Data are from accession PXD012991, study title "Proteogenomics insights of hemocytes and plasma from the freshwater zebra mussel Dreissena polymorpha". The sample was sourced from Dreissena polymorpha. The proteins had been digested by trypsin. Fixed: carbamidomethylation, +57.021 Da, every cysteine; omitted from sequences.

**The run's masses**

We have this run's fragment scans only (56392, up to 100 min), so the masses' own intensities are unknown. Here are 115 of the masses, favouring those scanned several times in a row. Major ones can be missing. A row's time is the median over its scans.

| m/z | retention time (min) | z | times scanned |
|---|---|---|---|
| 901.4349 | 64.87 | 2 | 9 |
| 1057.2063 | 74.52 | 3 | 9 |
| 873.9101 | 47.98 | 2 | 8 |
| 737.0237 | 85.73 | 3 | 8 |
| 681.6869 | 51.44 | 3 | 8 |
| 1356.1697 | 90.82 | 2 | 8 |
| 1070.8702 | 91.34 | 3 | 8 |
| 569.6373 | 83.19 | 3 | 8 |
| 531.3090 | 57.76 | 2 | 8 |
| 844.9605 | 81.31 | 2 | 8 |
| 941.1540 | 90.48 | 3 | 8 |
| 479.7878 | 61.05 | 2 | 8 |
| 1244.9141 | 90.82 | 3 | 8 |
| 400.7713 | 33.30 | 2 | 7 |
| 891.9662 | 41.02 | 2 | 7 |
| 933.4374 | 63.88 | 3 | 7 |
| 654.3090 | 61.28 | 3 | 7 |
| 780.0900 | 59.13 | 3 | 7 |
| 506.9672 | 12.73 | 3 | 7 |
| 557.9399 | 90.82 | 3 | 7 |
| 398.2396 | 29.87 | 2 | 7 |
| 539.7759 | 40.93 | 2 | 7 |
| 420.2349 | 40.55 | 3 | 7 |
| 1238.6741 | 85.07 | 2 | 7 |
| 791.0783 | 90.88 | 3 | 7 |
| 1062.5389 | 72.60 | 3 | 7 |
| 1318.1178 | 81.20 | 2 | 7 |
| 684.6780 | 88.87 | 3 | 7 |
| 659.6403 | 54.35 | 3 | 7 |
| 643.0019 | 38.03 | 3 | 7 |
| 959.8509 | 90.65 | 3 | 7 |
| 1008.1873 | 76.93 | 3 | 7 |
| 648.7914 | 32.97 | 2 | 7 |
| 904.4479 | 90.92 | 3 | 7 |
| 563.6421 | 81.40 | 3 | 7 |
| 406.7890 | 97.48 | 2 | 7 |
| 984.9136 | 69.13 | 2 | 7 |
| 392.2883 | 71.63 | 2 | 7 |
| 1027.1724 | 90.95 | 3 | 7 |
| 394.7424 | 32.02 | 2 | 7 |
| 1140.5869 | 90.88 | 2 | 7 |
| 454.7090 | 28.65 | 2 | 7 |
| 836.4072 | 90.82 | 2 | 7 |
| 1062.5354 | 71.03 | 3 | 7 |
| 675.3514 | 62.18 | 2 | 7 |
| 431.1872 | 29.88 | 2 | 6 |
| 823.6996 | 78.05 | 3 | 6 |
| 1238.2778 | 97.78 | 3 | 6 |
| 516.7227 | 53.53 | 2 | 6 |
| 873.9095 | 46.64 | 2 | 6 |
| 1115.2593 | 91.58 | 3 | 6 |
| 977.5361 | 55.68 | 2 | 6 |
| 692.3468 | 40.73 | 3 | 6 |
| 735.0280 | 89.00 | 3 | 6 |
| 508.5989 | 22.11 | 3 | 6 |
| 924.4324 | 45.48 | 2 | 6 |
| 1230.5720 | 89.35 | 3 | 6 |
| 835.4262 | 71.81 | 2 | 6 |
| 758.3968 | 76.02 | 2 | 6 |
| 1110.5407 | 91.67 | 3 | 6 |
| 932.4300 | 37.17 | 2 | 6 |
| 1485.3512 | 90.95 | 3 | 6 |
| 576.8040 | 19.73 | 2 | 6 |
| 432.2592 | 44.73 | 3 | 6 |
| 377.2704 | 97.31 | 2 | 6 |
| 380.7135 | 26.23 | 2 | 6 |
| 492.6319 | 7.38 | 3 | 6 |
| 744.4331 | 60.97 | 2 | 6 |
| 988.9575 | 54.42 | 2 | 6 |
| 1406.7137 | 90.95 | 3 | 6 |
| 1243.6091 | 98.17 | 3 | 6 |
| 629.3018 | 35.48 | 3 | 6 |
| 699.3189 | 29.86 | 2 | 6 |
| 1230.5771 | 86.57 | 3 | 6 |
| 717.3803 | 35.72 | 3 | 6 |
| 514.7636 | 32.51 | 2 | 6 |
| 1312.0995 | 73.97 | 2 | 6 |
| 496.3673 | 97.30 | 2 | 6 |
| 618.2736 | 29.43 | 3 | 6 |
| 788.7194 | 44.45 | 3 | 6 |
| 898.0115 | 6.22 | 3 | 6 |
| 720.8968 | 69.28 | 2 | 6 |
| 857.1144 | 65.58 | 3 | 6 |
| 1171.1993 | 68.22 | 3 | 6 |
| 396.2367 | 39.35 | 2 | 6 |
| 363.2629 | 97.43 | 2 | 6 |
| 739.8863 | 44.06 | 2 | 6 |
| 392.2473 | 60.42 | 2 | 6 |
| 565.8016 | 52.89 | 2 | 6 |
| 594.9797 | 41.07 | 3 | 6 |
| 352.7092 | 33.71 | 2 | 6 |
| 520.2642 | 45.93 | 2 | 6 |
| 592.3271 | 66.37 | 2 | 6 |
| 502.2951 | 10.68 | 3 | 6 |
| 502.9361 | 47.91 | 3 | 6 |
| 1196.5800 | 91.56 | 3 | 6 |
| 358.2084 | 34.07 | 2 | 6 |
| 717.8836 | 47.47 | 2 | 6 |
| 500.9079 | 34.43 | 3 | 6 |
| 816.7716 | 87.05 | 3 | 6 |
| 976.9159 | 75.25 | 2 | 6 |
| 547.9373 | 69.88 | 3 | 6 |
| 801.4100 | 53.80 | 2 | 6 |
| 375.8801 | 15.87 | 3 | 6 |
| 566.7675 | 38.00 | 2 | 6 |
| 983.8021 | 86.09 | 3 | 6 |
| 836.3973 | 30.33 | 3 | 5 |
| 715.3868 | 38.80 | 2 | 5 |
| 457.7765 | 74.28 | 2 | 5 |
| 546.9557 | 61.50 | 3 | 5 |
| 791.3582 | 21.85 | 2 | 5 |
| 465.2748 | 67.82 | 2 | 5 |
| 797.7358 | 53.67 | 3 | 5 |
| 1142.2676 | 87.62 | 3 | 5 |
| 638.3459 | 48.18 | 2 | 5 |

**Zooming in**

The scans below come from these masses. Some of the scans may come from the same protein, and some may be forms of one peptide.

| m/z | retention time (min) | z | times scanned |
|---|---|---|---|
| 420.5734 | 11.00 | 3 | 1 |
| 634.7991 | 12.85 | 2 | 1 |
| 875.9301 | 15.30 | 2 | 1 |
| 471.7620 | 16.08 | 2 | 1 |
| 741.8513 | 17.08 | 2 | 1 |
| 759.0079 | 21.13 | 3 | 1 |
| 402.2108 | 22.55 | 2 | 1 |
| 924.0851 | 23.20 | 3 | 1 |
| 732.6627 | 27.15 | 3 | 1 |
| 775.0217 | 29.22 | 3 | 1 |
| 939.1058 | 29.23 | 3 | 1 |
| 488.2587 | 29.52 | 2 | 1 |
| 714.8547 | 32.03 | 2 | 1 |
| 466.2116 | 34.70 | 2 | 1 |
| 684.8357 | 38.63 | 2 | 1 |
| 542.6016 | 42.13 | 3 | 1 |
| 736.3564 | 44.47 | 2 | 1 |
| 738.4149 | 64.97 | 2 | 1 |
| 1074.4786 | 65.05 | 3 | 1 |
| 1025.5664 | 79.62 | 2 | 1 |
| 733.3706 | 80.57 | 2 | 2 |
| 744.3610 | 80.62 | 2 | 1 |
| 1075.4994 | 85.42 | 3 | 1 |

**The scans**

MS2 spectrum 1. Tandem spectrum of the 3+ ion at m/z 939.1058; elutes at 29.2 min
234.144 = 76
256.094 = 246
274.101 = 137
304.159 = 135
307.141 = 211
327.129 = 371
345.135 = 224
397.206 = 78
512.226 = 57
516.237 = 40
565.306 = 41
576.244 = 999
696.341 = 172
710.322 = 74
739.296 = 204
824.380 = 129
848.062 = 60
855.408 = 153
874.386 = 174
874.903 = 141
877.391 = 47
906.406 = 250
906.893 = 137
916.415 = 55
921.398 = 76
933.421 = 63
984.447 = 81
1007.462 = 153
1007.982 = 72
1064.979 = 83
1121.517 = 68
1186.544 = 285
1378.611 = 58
Ion assignments: 234.144 y_2; 397.206 y_3; 512.226 y_4; 855.408 y_7; 984.447 y_8; 1121.517 y_9; 1378.611 y_11; 874.903 y_14^2+; 1007.462 y_16^2+; 1064.979 y_17^2+; 1186.544 y_19^2+; 848.062 y_21^3+; 274.101 b_3; 345.135 b_4; 916.415 b_16^2+; 256.094 b_3-18; 327.129 b_4-18; 921.398 b_9-18; 710.322 b_13-18^2+; 933.421 precursor-17^3+
Proposed peptides: {"DASAVGWDHQEKLEQHESQKDYSK": "high"}

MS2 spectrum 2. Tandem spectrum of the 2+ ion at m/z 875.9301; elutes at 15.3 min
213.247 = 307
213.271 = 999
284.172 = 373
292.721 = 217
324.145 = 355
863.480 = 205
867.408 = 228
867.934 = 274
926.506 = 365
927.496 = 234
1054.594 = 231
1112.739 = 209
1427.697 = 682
Ion assignments: 926.506 y_8; 1054.594 y_9; 1427.697 y_12; 324.145 b_2; 867.408 precursor-17^2+
Proposed peptides: {"WHDEEKEAPKQPTR": "low"}

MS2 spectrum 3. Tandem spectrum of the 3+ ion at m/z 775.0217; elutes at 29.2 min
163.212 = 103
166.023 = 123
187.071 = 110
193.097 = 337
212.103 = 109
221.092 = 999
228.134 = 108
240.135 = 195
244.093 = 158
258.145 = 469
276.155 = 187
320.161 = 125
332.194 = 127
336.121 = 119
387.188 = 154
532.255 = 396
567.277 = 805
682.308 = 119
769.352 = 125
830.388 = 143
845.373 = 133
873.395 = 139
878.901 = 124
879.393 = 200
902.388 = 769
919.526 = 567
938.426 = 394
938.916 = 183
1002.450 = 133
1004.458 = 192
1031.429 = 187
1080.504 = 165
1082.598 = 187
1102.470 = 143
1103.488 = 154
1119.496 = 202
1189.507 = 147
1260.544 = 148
Ion assignments: 276.155 y_2; 567.277 y_4; 682.308 y_5; 845.373 y_6; 902.388 y_7; 1031.429 y_8; 1102.470 y_9; 1189.507 y_10; 1260.544 y_11; 830.388 y_14^2+; 938.426 y_16^2+; 1002.450 y_17^2+; 1080.504 y_19^2+; 221.092 b_2; 320.161 b_3; 532.255 b_9^2+; 878.901 b_16^2+; 258.145 y_2-18; 387.188 y_3-17; 879.393 y_15-17^2+; 193.097 a_2; 769.352 precursor-17^3+; 187.071 internal-DA; 228.134 internal-VQ; 336.121 internal-GYD
Proposed peptides: {"YGVQTDRKDASAEGYDYQEK": "very high"}

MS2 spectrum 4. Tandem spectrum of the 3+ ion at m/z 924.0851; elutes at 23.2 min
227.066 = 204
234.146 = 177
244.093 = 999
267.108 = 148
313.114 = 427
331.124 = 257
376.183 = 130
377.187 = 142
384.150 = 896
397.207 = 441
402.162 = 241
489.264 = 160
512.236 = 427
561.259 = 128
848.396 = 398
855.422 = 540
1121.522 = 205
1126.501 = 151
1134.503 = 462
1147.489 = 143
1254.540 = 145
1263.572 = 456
Ion assignments: 234.146 y_2; 397.207 y_3; 512.236 y_4; 855.422 y_7; 1121.522 y_9; 561.259 y_9^2+; 1134.503 y_19^2+; 244.093 b_2; 331.124 b_3; 402.162 b_4; 1147.489 b_10; 376.183 y_6-17^2+; 227.066 b_2-17; 313.114 b_3-18; 384.150 b_4-18; 267.108 internal-EH
Proposed peptides: {"DQSAVGWEHHETAAQHESQKDYSK with an M+2 precursor": "high"}

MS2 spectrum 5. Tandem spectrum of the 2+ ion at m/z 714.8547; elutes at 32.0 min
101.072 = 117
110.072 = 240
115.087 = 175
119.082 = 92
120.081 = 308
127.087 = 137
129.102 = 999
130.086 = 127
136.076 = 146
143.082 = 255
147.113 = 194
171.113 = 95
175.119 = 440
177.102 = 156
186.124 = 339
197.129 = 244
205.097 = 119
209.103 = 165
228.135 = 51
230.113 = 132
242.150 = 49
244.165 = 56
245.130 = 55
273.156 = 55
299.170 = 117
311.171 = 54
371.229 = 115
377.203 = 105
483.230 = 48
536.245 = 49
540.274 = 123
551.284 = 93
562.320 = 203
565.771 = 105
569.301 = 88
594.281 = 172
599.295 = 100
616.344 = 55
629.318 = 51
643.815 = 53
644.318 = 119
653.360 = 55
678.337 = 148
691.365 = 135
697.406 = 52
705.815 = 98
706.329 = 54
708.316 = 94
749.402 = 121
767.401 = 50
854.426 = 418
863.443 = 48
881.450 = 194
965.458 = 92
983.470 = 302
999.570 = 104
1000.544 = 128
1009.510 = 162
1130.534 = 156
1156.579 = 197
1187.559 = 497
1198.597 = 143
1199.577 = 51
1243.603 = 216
Ion assignments: 147.113 y_1; 377.203 y_3; 562.320 y_5; 691.365 y_6; 854.426 y_7; 983.470 y_8; 1130.534 y_9; 565.771 y_9^2+; 1187.559 y_10; 594.281 y_10^2+; 643.815 y_11^2+; 143.082 b_2; 242.150 b_3; 299.170 b_4; 129.102 y_1-18; 130.086 y_1-17; 965.458 y_8-18; 483.230 y_8-18^2+; 115.087 a_2; 228.135 internal-AVG; 120.081 imm(F); 136.076 imm(Y)
Proposed peptides: {"AAVGFEYEGKTEK": "very high"}

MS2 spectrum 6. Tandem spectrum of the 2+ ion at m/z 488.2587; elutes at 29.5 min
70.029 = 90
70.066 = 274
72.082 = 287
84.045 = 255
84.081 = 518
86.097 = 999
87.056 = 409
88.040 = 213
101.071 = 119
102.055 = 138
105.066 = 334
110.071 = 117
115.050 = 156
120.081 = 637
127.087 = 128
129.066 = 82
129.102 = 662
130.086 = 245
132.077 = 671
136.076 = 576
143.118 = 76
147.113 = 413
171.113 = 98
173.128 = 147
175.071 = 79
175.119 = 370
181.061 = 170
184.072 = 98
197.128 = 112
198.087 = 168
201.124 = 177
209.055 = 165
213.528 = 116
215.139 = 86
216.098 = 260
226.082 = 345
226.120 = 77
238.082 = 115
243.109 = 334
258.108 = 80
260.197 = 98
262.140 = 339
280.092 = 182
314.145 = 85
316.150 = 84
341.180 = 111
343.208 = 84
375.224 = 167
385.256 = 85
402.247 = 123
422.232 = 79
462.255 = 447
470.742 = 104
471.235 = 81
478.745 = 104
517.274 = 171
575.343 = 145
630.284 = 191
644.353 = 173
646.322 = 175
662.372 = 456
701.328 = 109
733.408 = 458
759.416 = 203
Ion assignments: 147.113 y_1; 262.140 y_2; 375.224 y_3; 462.255 y_4; 575.343 y_5; 662.372 y_6; 733.408 y_7; 243.109 b_2; 314.145 b_3; 129.102 y_1-18; 130.086 y_1-17; 422.232 y_8-18^2+; 226.082 b_2-17; 87.056 a_1; 316.150 internal-SLD; 84.045 imm(Q-17); 84.081 imm(K-17); 86.097 imm(L/I); 88.040 imm(D); 101.071 imm(Q)
Proposed peptides: {"NQASISLDK": "very high"}

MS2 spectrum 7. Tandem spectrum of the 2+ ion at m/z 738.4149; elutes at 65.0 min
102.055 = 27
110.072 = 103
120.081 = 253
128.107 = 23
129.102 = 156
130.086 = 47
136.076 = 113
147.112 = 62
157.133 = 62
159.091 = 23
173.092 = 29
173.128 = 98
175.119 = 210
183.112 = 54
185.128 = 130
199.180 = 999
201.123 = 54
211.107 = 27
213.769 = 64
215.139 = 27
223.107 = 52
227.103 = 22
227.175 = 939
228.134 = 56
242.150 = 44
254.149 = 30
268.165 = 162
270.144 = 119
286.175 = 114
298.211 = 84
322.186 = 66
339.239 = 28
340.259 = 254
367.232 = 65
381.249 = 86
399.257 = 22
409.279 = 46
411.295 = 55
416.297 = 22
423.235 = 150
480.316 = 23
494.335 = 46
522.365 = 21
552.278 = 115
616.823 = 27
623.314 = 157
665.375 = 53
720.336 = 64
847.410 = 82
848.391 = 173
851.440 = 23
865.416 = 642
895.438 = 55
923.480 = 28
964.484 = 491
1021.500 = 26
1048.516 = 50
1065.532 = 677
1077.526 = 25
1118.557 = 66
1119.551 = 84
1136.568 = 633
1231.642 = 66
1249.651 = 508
Ion assignments: 175.119 y_1; 322.186 y_2; 423.235 y_3; 552.278 y_4; 623.314 y_5; 865.416 y_7; 964.484 y_8; 1065.532 y_9; 1136.568 y_10; 1249.651 y_11; 227.175 b_2; 340.259 b_3; 411.295 b_4; 720.336 y_6-17; 847.410 y_7-18; 848.391 y_7-17; 1118.557 y_10-18; 1119.551 y_10-17; 1231.642 y_11-18; 616.823 y_11-17^2+; 494.335 b_5-18; 199.180 a_2; 157.133 internal-LA-28; 173.092 internal-AT; 173.128 internal-TV-28; 183.112 internal-TV-18; 185.128 internal-LA; 201.123 internal-TV; 228.134 internal-VQ; 268.165 internal-LAT-18; 286.175 internal-LAT; 298.211 internal-ILA; 399.257 internal-ILAT; 102.055 imm(E); 120.081 imm(F)
Proposed peptides: {"LILATVQNAETFR": "very high"}

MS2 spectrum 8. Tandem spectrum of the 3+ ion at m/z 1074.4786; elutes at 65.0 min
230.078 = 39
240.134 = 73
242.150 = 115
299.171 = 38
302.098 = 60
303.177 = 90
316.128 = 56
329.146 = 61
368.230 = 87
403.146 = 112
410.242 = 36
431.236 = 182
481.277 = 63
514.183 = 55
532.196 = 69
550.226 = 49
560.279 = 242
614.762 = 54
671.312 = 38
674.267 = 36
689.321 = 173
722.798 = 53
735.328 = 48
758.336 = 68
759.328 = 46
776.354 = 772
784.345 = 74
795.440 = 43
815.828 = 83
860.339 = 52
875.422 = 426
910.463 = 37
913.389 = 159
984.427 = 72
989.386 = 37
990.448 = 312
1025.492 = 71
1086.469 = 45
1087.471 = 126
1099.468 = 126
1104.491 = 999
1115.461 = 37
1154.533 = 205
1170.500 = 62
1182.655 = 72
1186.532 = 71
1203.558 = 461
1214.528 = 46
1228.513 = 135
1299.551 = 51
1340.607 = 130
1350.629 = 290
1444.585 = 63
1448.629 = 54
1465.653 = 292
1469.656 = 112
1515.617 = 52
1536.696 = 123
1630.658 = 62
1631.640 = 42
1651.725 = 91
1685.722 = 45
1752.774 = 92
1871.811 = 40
Ion assignments: 303.177 y_2; 431.236 y_3; 560.279 y_4; 689.321 y_5; 776.354 y_6; 875.422 y_7; 990.448 y_8; 1104.491 y_9; 1203.558 y_10; 1350.629 y_11; 1465.653 y_12; 1536.696 y_13; 1651.725 y_14; 1752.774 y_15; 242.150 b_3; 410.242 b_5; 481.277 b_6; 795.440 b_9; 910.463 b_10; 1025.492 b_11; 1154.533 b_12; 1340.607 b_13; 1469.656 b_14; 735.328 b_14^2+; 1685.722 b_16; 671.312 y_5-18; 758.336 y_6-18; 759.328 y_6-17; 1087.471 y_9-17; 1186.532 y_10-17; 1448.629 y_12-17; 1214.528 b_23-18^2+; 230.078 internal-ND; 240.134 internal-AAP; 302.098 internal-GED; 316.128 internal-EW; 329.146 internal-VND; 368.230 internal-PAAK; 403.146 internal-TDAD
Proposed peptides: {"VAAPAAKGEDDEWETDADFVNDVSEEQQR": "very high"}

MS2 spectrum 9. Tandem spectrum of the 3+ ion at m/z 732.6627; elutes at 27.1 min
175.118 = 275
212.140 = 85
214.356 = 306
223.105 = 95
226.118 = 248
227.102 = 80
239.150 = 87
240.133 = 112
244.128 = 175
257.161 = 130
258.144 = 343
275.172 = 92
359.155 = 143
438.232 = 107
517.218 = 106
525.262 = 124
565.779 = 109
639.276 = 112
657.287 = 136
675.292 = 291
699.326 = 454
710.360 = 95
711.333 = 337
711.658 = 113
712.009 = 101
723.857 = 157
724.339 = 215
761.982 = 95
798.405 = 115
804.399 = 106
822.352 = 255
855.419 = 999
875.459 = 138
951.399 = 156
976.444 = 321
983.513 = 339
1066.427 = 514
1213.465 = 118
Ion assignments: 275.172 y_2; 438.232 y_3; 525.262 y_4; 699.326 y_6; 798.405 y_7; 855.419 y_8; 983.513 y_9; 565.779 y_10^2+; 244.128 b_2; 359.155 b_3; 517.218 b_5; 675.292 b_7; 822.352 b_8; 951.399 b_9; 1066.427 b_10; 1213.465 b_11; 257.161 y_2-18; 258.144 y_2-17; 226.118 b_2-18; 227.102 b_2-17; 657.287 b_7-18; 711.333 precursor-64^3+
Proposed peptides: {"KDDSAGTFEDM(+15.99)KGVSSSYQK": "very high"}

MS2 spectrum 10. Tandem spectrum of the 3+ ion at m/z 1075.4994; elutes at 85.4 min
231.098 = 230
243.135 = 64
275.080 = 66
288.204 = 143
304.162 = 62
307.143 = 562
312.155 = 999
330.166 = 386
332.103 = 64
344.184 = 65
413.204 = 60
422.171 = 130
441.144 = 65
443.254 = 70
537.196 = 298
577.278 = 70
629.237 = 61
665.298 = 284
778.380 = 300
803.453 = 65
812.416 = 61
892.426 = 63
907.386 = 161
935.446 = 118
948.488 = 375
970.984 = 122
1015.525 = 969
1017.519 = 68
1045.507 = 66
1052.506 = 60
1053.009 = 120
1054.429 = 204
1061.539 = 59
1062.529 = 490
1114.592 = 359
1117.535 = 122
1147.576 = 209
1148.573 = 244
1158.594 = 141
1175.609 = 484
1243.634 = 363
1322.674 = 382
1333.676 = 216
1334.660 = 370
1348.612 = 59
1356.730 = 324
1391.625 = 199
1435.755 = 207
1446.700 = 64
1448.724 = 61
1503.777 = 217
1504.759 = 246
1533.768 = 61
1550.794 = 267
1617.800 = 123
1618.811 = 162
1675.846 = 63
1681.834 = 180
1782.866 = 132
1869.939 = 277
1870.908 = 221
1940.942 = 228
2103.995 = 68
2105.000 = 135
Ion assignments: 307.143 y_2; 422.171 y_3; 537.196 y_4; 665.298 y_5; 778.380 y_6; 948.488 y_8; 1062.529 y_9; 1175.609 y_10; 1322.674 y_11; 1435.755 y_12; 1550.794 y_13; 1681.834 y_14; 1782.866 y_15; 1869.939 y_16; 935.446 y_16^2+; 1940.942 y_17; 970.984 y_17^2+; 2103.995 y_18; 1052.506 y_18^2+; 1391.625 y_24^2+; 330.166 b_3; 443.254 b_4; 1045.507 y_9-17; 1158.594 y_10-17; 1533.768 y_13-17; 312.155 b_3-18; 231.098 internal-TE; 243.135 internal-EL; 275.080 internal-CN; 332.103 internal-GCN; 344.184 internal-TEL; 1053.009 y_18^2+ isotope; 2105.000 y_18 isotope
Proposed peptides: {"VTELSGCNMEYASTMDLFLNGLLKDDCK": "high"}

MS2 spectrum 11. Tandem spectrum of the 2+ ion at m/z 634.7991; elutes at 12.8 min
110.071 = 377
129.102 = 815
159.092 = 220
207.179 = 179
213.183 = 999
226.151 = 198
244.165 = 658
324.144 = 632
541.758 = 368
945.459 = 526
Ion assignments: 244.165 y_2; 945.459 y_8; 541.758 y_9^2+; 324.144 b_2; 129.102 y_1-18; 110.071 imm(H); 159.092 imm(W)
Proposed peptides: {"WHDEEKEAPK": "high"}

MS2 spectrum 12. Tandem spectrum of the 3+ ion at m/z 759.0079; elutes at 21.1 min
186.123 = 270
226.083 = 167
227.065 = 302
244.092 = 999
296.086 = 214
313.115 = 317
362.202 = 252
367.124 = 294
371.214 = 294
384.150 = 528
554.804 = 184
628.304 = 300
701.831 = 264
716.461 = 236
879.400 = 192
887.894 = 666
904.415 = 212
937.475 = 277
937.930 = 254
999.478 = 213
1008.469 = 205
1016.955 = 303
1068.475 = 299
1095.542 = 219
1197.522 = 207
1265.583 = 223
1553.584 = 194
Ion assignments: 362.202 y_3; 628.304 y_5; 999.478 y_9; 1265.583 y_11; 701.831 y_12^2+; 887.894 y_15^2+; 244.092 b_2; 226.083 b_2-18; 227.065 b_2-17; 313.115 b_3-18; 384.150 b_4-18
Proposed peptides: {"DQSAVGWEHHETAAQHESQK": "high"}

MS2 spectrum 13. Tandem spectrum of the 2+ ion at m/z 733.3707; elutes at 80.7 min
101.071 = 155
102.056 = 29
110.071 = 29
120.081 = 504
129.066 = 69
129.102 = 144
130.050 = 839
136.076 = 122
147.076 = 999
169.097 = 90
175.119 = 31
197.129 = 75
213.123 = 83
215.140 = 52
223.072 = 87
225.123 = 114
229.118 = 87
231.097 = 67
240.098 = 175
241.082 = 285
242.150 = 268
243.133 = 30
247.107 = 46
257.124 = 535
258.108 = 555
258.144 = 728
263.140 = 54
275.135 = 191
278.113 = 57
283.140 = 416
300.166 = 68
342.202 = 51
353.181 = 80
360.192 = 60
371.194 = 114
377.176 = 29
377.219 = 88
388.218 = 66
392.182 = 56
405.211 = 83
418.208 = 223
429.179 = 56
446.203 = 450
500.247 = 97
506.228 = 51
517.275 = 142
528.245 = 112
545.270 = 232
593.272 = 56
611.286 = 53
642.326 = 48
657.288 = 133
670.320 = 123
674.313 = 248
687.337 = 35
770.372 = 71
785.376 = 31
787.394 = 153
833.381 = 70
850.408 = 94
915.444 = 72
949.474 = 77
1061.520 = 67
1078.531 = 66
Ion assignments: 147.076 y_1; 275.135 y_2; 388.218 y_3; 1061.520 y_9; 258.144 b_3; 405.211 b_4; 687.337 b_7; 850.408 b_8; 949.474 b_9; 129.066 y_1-18; 130.050 y_1-17; 257.124 y_2-18; 258.108 y_2-17; 371.194 y_3-17; 670.320 b_7-17; 833.381 b_8-17; 377.219 a_4; 169.097 internal-PA; 215.140 internal-EL-28; 225.123 internal-EL-18; 229.118 internal-VE; 242.150 internal-LQ; 243.133 internal-EL; 263.140 internal-YV; 278.113 internal-NY; 283.140 internal-PAN; 342.202 internal-VEL; 392.182 internal-YVE; 446.203 internal-PANY; 545.270 internal-PANYV; 674.313 internal-PANYVE; 101.071 imm(Q); 102.056 imm(E); 120.081 imm(F); 136.076 imm(Y)
Proposed peptides: {"SGLFPANYVELQQ": "very high"}

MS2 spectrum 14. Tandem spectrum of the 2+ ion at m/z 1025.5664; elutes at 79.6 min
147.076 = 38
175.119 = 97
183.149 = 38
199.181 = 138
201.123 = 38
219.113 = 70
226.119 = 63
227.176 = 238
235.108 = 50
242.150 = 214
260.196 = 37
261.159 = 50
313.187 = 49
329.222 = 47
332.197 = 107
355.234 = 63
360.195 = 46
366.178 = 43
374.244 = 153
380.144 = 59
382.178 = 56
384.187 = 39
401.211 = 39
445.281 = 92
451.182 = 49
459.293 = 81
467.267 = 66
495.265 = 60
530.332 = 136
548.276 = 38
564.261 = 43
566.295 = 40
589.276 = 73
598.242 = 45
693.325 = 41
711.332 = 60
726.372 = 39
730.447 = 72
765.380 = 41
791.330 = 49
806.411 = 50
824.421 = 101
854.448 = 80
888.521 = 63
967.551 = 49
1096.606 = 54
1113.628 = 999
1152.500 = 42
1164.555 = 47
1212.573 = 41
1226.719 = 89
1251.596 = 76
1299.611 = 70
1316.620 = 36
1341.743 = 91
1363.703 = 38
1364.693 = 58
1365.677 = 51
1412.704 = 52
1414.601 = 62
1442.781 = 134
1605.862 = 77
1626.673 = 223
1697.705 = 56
Ion assignments: 260.196 y_2; 459.293 y_4; 530.332 y_5; 730.447 y_7; 888.521 y_9; 1113.628 y_11; 1226.719 y_12; 1341.743 y_13; 1442.781 y_14; 1605.862 y_15; 227.176 b_2; 374.244 b_3; 445.281 b_4; 824.421 b_7; 1096.606 y_11-17; 806.411 b_7-18; 199.181 a_2; 201.123 internal-SI; 219.113 internal-FA; 226.119 internal-PQ; 235.108 internal-AY; 242.150 internal-QL; 261.159 internal-LF; 313.187 internal-AQL; 332.197 internal-LFA; 380.144 internal-YTD; 382.178 internal-FAY; 384.187 internal-PQSA; 451.182 internal-AYTD; 495.265 internal-LFAY
Proposed peptides: {"ILFAYTDIPQSASIAAQLK": "very high"}

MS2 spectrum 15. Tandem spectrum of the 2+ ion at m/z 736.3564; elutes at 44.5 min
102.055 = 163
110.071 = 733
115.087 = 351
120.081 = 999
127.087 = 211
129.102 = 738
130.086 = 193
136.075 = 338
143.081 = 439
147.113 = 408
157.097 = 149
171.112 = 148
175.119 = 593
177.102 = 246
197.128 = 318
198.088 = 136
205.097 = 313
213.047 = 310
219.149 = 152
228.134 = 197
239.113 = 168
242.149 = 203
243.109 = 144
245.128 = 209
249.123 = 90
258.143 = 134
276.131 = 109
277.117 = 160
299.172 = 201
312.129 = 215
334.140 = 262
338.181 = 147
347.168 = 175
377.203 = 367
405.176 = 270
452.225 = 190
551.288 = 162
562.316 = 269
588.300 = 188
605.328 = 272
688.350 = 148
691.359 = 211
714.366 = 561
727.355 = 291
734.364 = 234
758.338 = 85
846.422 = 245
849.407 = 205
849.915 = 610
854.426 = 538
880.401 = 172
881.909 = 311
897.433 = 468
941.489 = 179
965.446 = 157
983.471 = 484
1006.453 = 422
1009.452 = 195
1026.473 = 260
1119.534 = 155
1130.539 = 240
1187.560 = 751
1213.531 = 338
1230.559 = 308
Against scan 5, this peptide measures about 43.00 Da heavier. Recurring here: scan 5's b_2, b_3, b_4, y_1 and y_3. Shifted by that mass: that scan's y_5 to 605.328, y_6 to 734.364, y_7 to 897.433, y_8 to 1026.473, y_10 to 1230.559.
Ion assignments: 147.113 y_1; 377.203 y_3; 605.328 y_5; 734.364 y_6; 897.433 y_7; 1026.473 y_8; 1230.559 y_10; 143.081 b_2; 242.149 b_3; 299.172 b_4; 129.102 y_1-18; 130.086 y_1-17; 258.143 y_2-18; 588.300 y_5-17; 880.401 y_7-17; 1009.452 y_8-17; 1213.531 y_10-17; 115.087 a_2; 727.355 precursor-18^2+; 228.134 internal-AVG; 334.140 internal-GFE; 102.055 imm(E); 120.081 imm(F); 136.075 imm(Y)
Proposed peptides: {"AAVGFEYEGK(+43.01)TEK": "high"}

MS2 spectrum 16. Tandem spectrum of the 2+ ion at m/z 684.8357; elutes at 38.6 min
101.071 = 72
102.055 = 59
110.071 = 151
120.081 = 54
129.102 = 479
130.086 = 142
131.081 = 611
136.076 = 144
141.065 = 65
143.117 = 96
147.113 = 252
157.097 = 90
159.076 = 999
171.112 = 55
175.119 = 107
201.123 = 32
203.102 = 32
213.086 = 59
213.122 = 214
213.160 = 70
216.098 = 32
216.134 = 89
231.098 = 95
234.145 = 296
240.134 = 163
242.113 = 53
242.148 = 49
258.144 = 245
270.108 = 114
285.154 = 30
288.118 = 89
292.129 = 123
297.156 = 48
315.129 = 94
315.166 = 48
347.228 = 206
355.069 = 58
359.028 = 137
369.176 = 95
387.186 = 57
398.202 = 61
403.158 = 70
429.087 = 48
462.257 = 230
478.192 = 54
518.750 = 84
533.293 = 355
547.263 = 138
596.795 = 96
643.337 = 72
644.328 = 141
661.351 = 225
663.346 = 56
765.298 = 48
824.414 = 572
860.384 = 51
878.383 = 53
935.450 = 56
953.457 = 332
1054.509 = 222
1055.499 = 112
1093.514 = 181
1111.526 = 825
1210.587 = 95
Ion assignments: 147.113 y_1; 234.145 y_2; 347.228 y_3; 462.257 y_4; 533.293 y_5; 661.351 y_6; 824.414 y_7; 953.457 y_8; 1054.509 y_9; 1111.526 y_10; 1210.587 y_11; 159.076 b_2; 258.144 b_3; 315.166 b_4; 129.102 y_1-18; 130.086 y_1-17; 216.134 y_2-18; 643.337 y_6-18; 644.328 y_6-17; 935.450 y_8-18; 518.750 y_9-18^2+; 1093.514 y_10-18; 547.263 y_10-18^2+; 596.795 y_11-18^2+; 141.065 b_2-18; 240.134 b_3-18; 297.156 b_4-18; 398.202 b_5-18; 131.081 a_2; 143.117 internal-AV-28; 157.097 internal-VG; 171.112 internal-AV; 201.123 internal-LS; 203.102 internal-TE-28; 213.086 internal-TE-18; 231.098 internal-TE; 270.108 internal-GTE-18; 288.118 internal-GTE; 292.129 internal-YQ; 315.129 internal-QAD; 387.186 internal-VGTE; 478.192 internal-YQAD; 101.071 imm(Q); 102.055 imm(E); 136.076 imm(Y)
Proposed peptides: {"SAVGTEYQADLSK": "very high"}

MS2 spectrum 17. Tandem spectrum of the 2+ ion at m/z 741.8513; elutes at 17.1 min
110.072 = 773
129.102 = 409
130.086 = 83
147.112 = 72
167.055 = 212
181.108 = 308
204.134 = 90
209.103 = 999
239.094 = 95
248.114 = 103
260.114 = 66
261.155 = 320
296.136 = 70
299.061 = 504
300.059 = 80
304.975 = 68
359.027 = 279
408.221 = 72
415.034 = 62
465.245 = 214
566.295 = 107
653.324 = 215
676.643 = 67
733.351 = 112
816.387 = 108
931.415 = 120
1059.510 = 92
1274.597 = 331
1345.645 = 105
Ion assignments: 147.112 y_1; 204.134 y_2; 261.155 y_3; 408.221 y_4; 465.245 y_5; 566.295 y_6; 653.324 y_7; 816.387 y_8; 931.415 y_9; 1059.510 y_10; 1274.597 y_12; 1345.645 y_13; 209.103 b_2; 296.136 b_3; 129.102 y_1-18; 130.086 y_1-17; 181.108 a_2; 110.072 imm(H)
Proposed peptides: {"HASQKDYSTGFGGK": "very high"}

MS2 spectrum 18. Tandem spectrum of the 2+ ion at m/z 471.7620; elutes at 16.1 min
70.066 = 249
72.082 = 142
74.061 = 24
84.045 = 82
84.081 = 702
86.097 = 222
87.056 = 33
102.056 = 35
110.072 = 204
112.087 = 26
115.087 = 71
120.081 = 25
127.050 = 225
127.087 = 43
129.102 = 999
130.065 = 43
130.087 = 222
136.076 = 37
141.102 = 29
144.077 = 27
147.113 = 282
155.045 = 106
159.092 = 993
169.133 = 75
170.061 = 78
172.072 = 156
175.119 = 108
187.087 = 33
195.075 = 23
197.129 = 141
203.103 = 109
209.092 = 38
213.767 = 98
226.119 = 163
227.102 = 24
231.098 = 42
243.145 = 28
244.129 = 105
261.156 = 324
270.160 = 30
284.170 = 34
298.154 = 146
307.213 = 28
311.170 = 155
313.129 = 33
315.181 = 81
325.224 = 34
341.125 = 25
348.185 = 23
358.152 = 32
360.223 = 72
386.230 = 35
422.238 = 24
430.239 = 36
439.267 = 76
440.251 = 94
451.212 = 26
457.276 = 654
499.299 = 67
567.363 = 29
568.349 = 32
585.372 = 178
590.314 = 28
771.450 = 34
Ion assignments: 147.113 y_1; 261.156 y_2; 360.223 y_3; 457.276 y_4; 585.372 y_5; 771.450 y_6; 386.230 y_6^2+; 172.072 b_2; 358.152 b_3; 129.102 y_1-18; 130.087 y_1-17; 243.145 y_2-18; 244.129 y_2-17; 439.267 y_4-18; 440.251 y_4-17; 568.349 y_5-17; 155.045 b_2-17; 341.125 b_3-17; 144.077 a_2; 169.133 internal-PV-28; 197.129 internal-PV; 311.170 internal-PVN; 315.181 internal-WK; 325.224 internal-KPV; 70.066 imm(P); 72.082 imm(V); 84.081 imm(K-17); 87.056 imm(N); 159.092 imm(W)
Proposed peptides: {"GNWKPVNK": "very high"}

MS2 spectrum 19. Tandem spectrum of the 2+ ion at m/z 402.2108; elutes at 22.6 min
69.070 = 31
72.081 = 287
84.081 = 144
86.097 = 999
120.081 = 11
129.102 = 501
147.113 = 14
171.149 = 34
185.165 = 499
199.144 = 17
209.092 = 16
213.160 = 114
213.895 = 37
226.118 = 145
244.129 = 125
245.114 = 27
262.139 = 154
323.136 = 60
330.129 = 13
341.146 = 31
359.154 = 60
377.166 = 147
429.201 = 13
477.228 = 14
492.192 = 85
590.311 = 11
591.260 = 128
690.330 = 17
Ion assignments: 147.113 y_1; 262.139 y_2; 129.102 y_1-18; 244.129 y_2-18; 245.114 y_2-17; 84.081 imm(K-17)
Proposed peptides: {"KPM(+15.99)PADK with an M+1 precursor": "low", "EEAVLDK": "very low"}
More than one sequence is compatible with the scan.

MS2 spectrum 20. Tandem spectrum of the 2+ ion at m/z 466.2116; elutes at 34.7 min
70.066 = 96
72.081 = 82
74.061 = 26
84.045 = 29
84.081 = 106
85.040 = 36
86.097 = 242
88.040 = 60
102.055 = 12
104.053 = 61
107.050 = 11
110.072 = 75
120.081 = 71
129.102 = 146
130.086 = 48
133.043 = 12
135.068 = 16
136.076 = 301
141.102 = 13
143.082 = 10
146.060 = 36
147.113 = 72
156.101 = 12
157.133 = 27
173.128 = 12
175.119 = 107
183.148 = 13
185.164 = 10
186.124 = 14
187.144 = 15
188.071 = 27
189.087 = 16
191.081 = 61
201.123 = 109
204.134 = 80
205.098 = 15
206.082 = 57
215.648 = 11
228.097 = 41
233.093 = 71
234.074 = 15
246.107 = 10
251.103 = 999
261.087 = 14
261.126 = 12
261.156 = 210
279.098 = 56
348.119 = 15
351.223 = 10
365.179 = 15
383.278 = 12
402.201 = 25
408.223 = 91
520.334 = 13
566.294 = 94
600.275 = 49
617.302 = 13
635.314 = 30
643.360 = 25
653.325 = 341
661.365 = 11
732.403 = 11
Relative to scan 17, the neutral mass is about 551.28 Da lighter. Shared peaks include that scan's y_1, y_2, y_3, y_4, y_6 and y_7.
Ion assignments: 147.113 y_1; 204.134 y_2; 261.156 y_3; 408.223 y_4; 566.294 y_6; 653.325 y_7; 279.098 b_2; 129.102 y_1-18; 130.086 y_1-17; 186.124 y_2-18; 635.314 y_7-18; 261.087 b_2-18; 348.119 b_3-18; 88.040 a_1; 251.103 a_2; 189.087 internal-ST; 205.098 internal-GF; 228.097 internal-STG-18; 246.107 internal-STG; 74.061 imm(T); 84.081 imm(K-17); 120.081 imm(F); 136.076 imm(Y)
Proposed peptides: {"DYSTGFGGK": "very high"}

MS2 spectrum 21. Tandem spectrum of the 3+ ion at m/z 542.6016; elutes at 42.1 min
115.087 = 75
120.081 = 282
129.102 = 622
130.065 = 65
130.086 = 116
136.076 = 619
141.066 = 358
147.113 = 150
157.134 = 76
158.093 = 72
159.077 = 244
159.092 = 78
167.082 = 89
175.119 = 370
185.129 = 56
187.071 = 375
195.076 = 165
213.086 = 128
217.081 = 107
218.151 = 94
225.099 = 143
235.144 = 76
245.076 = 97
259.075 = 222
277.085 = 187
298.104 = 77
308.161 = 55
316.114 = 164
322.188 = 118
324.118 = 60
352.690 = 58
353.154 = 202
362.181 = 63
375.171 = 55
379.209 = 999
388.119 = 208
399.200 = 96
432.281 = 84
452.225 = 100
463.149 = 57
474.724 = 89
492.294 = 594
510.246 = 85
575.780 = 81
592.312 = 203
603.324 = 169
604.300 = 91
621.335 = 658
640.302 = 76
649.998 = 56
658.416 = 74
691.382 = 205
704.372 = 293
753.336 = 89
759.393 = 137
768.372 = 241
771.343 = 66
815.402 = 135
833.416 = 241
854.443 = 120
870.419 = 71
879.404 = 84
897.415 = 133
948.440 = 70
Ion assignments: 147.113 y_1; 218.151 y_2; 432.281 y_4; 592.312 y_5; 691.382 y_6; 854.443 y_7; 225.099 b_2; 353.154 b_3; 452.225 b_4; 640.302 b_6; 771.343 b_7; 129.102 y_1-18; 130.086 y_1-17; 753.336 b_7-18; 375.171 internal-CTL; 136.076 imm(Y)
Proposed peptides: {"SHQVTSMYVCTLAK with an M+1 precursor": "very high"}

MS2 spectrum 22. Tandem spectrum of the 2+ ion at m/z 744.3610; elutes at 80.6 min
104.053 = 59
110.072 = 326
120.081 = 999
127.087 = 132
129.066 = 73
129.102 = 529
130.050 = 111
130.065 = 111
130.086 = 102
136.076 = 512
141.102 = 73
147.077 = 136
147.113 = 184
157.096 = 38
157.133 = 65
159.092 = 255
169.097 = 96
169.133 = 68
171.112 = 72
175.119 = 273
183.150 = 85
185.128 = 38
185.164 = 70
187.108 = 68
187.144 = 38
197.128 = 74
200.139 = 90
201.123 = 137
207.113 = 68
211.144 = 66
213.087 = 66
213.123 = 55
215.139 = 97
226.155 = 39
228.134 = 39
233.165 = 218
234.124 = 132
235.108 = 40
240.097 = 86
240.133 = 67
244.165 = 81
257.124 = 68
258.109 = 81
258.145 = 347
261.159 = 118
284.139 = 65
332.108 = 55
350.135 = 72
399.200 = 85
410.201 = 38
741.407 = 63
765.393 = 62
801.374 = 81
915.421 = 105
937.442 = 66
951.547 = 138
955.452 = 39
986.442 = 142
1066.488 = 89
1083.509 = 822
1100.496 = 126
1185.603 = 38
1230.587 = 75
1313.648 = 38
Relative to scan 13, the neutral mass is about 21.98 Da heavier. Recurring here: scan 13's b_3 and y_1. Moved by the same mass: scan 13's y_9 to 1083.509.
Ion assignments: 147.077 y_1; 801.374 y_6; 915.421 y_7; 986.442 y_8; 1083.509 y_9; 1230.587 y_10; 258.145 b_3; 1100.496 b_10; 129.066 y_1-18; 130.050 y_1-17; 257.124 y_2-18; 258.109 y_2-17; 1066.488 y_9-17; 240.133 b_3-18; 141.102 internal-PA-28; 169.097 internal-PA; 171.112 internal-GL; 233.165 internal-LF-28; 261.159 internal-LF; 120.081 imm(F); 136.076 imm(Y)
Proposed peptides: {"SGLFPANYVELQQ plus a sodium ion in place of a proton (+21.982 Da), site not determined": "high"}

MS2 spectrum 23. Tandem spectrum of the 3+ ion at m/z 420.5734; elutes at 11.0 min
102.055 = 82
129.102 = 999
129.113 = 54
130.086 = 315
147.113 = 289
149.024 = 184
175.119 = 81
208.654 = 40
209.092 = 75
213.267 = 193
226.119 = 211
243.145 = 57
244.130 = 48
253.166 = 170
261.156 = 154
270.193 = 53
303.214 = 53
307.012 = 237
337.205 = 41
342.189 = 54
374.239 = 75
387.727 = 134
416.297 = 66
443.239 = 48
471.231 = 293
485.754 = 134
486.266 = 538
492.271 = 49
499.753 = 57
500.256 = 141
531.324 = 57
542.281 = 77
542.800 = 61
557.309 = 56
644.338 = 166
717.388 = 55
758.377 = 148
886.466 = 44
Ion assignments: 147.113 y_1; 261.156 y_2; 374.239 y_3; 337.205 y_6^2+; 387.727 y_7^2+; 270.193 b_2; 486.266 b_4; 644.338 b_6; 758.377 b_7; 886.466 b_8; 557.309 b_10^2+; 129.102 y_1-18; 130.086 y_1-17; 243.145 y_2-18; 244.130 y_2-17; 253.166 b_2-17; 129.113 imm(R)
Proposed peptides: {"LRTDTGNKINK": "very high"}

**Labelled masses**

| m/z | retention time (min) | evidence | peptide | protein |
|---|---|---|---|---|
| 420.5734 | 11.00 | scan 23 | LRTDTGNKINK | Secreted protein (A0A9D4C560) |
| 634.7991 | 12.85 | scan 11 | WHDEEKEAPK | SH3 domain-containing protein (A0A9D4CMY5) |
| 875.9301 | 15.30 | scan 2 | WHDEEKEAPKQPTR (uncertain) | SH3 domain-containing protein (A0A9D4CMY5), if the peptide is right |
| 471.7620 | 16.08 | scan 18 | GNWKPVNK | Uncharacterized protein (A0A9D4QWS8) |
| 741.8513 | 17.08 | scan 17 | HASQKDYSTGFGGK | SH3 domain-containing protein (A0A9D4CMY5) |
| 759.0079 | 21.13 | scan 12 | DQSAVGWEHHETAAQHESQK | SH3 domain-containing protein (A0A9D4CMY5) |
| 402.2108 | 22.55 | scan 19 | KPM(+15.99)PADK with an M+1 precursor (only a guess) | Uncharacterized protein (A0A9D4QWS8), if the peptide is right |
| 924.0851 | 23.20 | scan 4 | DQSAVGWEHHETAAQHESQKDYSK with an M+2 precursor | SH3 domain-containing protein (A0A9D4CMY5) |
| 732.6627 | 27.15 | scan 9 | KDDSAGTFEDM(+15.99)KGVSSSYQK | SH3 domain-containing protein (A0A9D4CMY5) |
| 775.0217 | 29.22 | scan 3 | YGVQTDRKDASAEGYDYQEK | SH3 domain-containing protein (A0A9D4CMY5) |
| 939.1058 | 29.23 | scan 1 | DASAVGWDHQEKLEQHESQKDYSK | SH3 domain-containing protein (A0A9D4CMY5) |
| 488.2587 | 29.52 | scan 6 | NQASISLDK | SH3 domain-containing protein (A0A9D4CMY5) |
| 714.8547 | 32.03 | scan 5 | AAVGFEYEGKTEK | SH3 domain-containing protein (A0A9D4CMY5) |
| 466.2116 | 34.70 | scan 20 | DYSTGFGGK | SH3 domain-containing protein (A0A9D4CMY5) |
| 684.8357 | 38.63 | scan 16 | SAVGTEYQADLSK | SH3 domain-containing protein (A0A9D4CMY5) |
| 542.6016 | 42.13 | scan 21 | SHQVTSMYVCTLAK with an M+1 precursor | Secreted protein (A0A9D4C560) |
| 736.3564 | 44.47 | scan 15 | AAVGFEYEGK(+43.01)TEK | SH3 domain-containing protein (A0A9D4CMY5) |
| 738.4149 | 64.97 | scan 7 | LILATVQNAETFR | Secreted protein (A0A9D4C560) |
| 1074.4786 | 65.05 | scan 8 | VAAPAAKGEDDEWETDADFVNDVSEEQQR | SH3 domain-containing protein (A0A9D4CMY5) |
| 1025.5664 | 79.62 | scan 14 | ILFAYTDIPQSASIAAQLK | Uncharacterized protein (A0A9D4QWS8) |
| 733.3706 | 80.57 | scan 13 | SGLFPANYVELQQ | SH3 domain-containing protein (A0A9D4CMY5) |
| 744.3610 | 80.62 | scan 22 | SGLFPANYVELQQ with a sodium ion in place of a proton (+21.982 Da) (unlocalised) | SH3 domain-containing protein (A0A9D4CMY5) |
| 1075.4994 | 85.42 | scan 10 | VTELSGCNMEYASTMDLFLNGLLKDDCK | Secreted protein (A0A9D4C560) |

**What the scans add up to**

- Scans 1, 3, 4, 5, 6, 8, 9, 11, 12, 13, 15, 16, 17, 20 and 22: 13 peptides of SH3 domain-containing protein (DPMN_053026, A0A9D4CMY5). These scans cover residues 10-38, 50-58, 99-111, 136-162, 171-194, 237-256, 282-305, 318-337, 400-409 and 551-563 of its 563 residues. Scan 2 may belong here too.
- Scans 7, 10, 21 and 23: 4 peptides of Secreted protein (DPMN_060405, A0A9D4C560). These scans cover residues 53-65, 276-286, 308-321 and 363-390 of its 446 residues.
- Scans 14 and 18: 2 peptides of Uncharacterized protein (DPMN_088750, A0A9D4QWS8). These scans cover residues 62-80 and 244-251 of its 371 residues. Scan 19 may belong here too.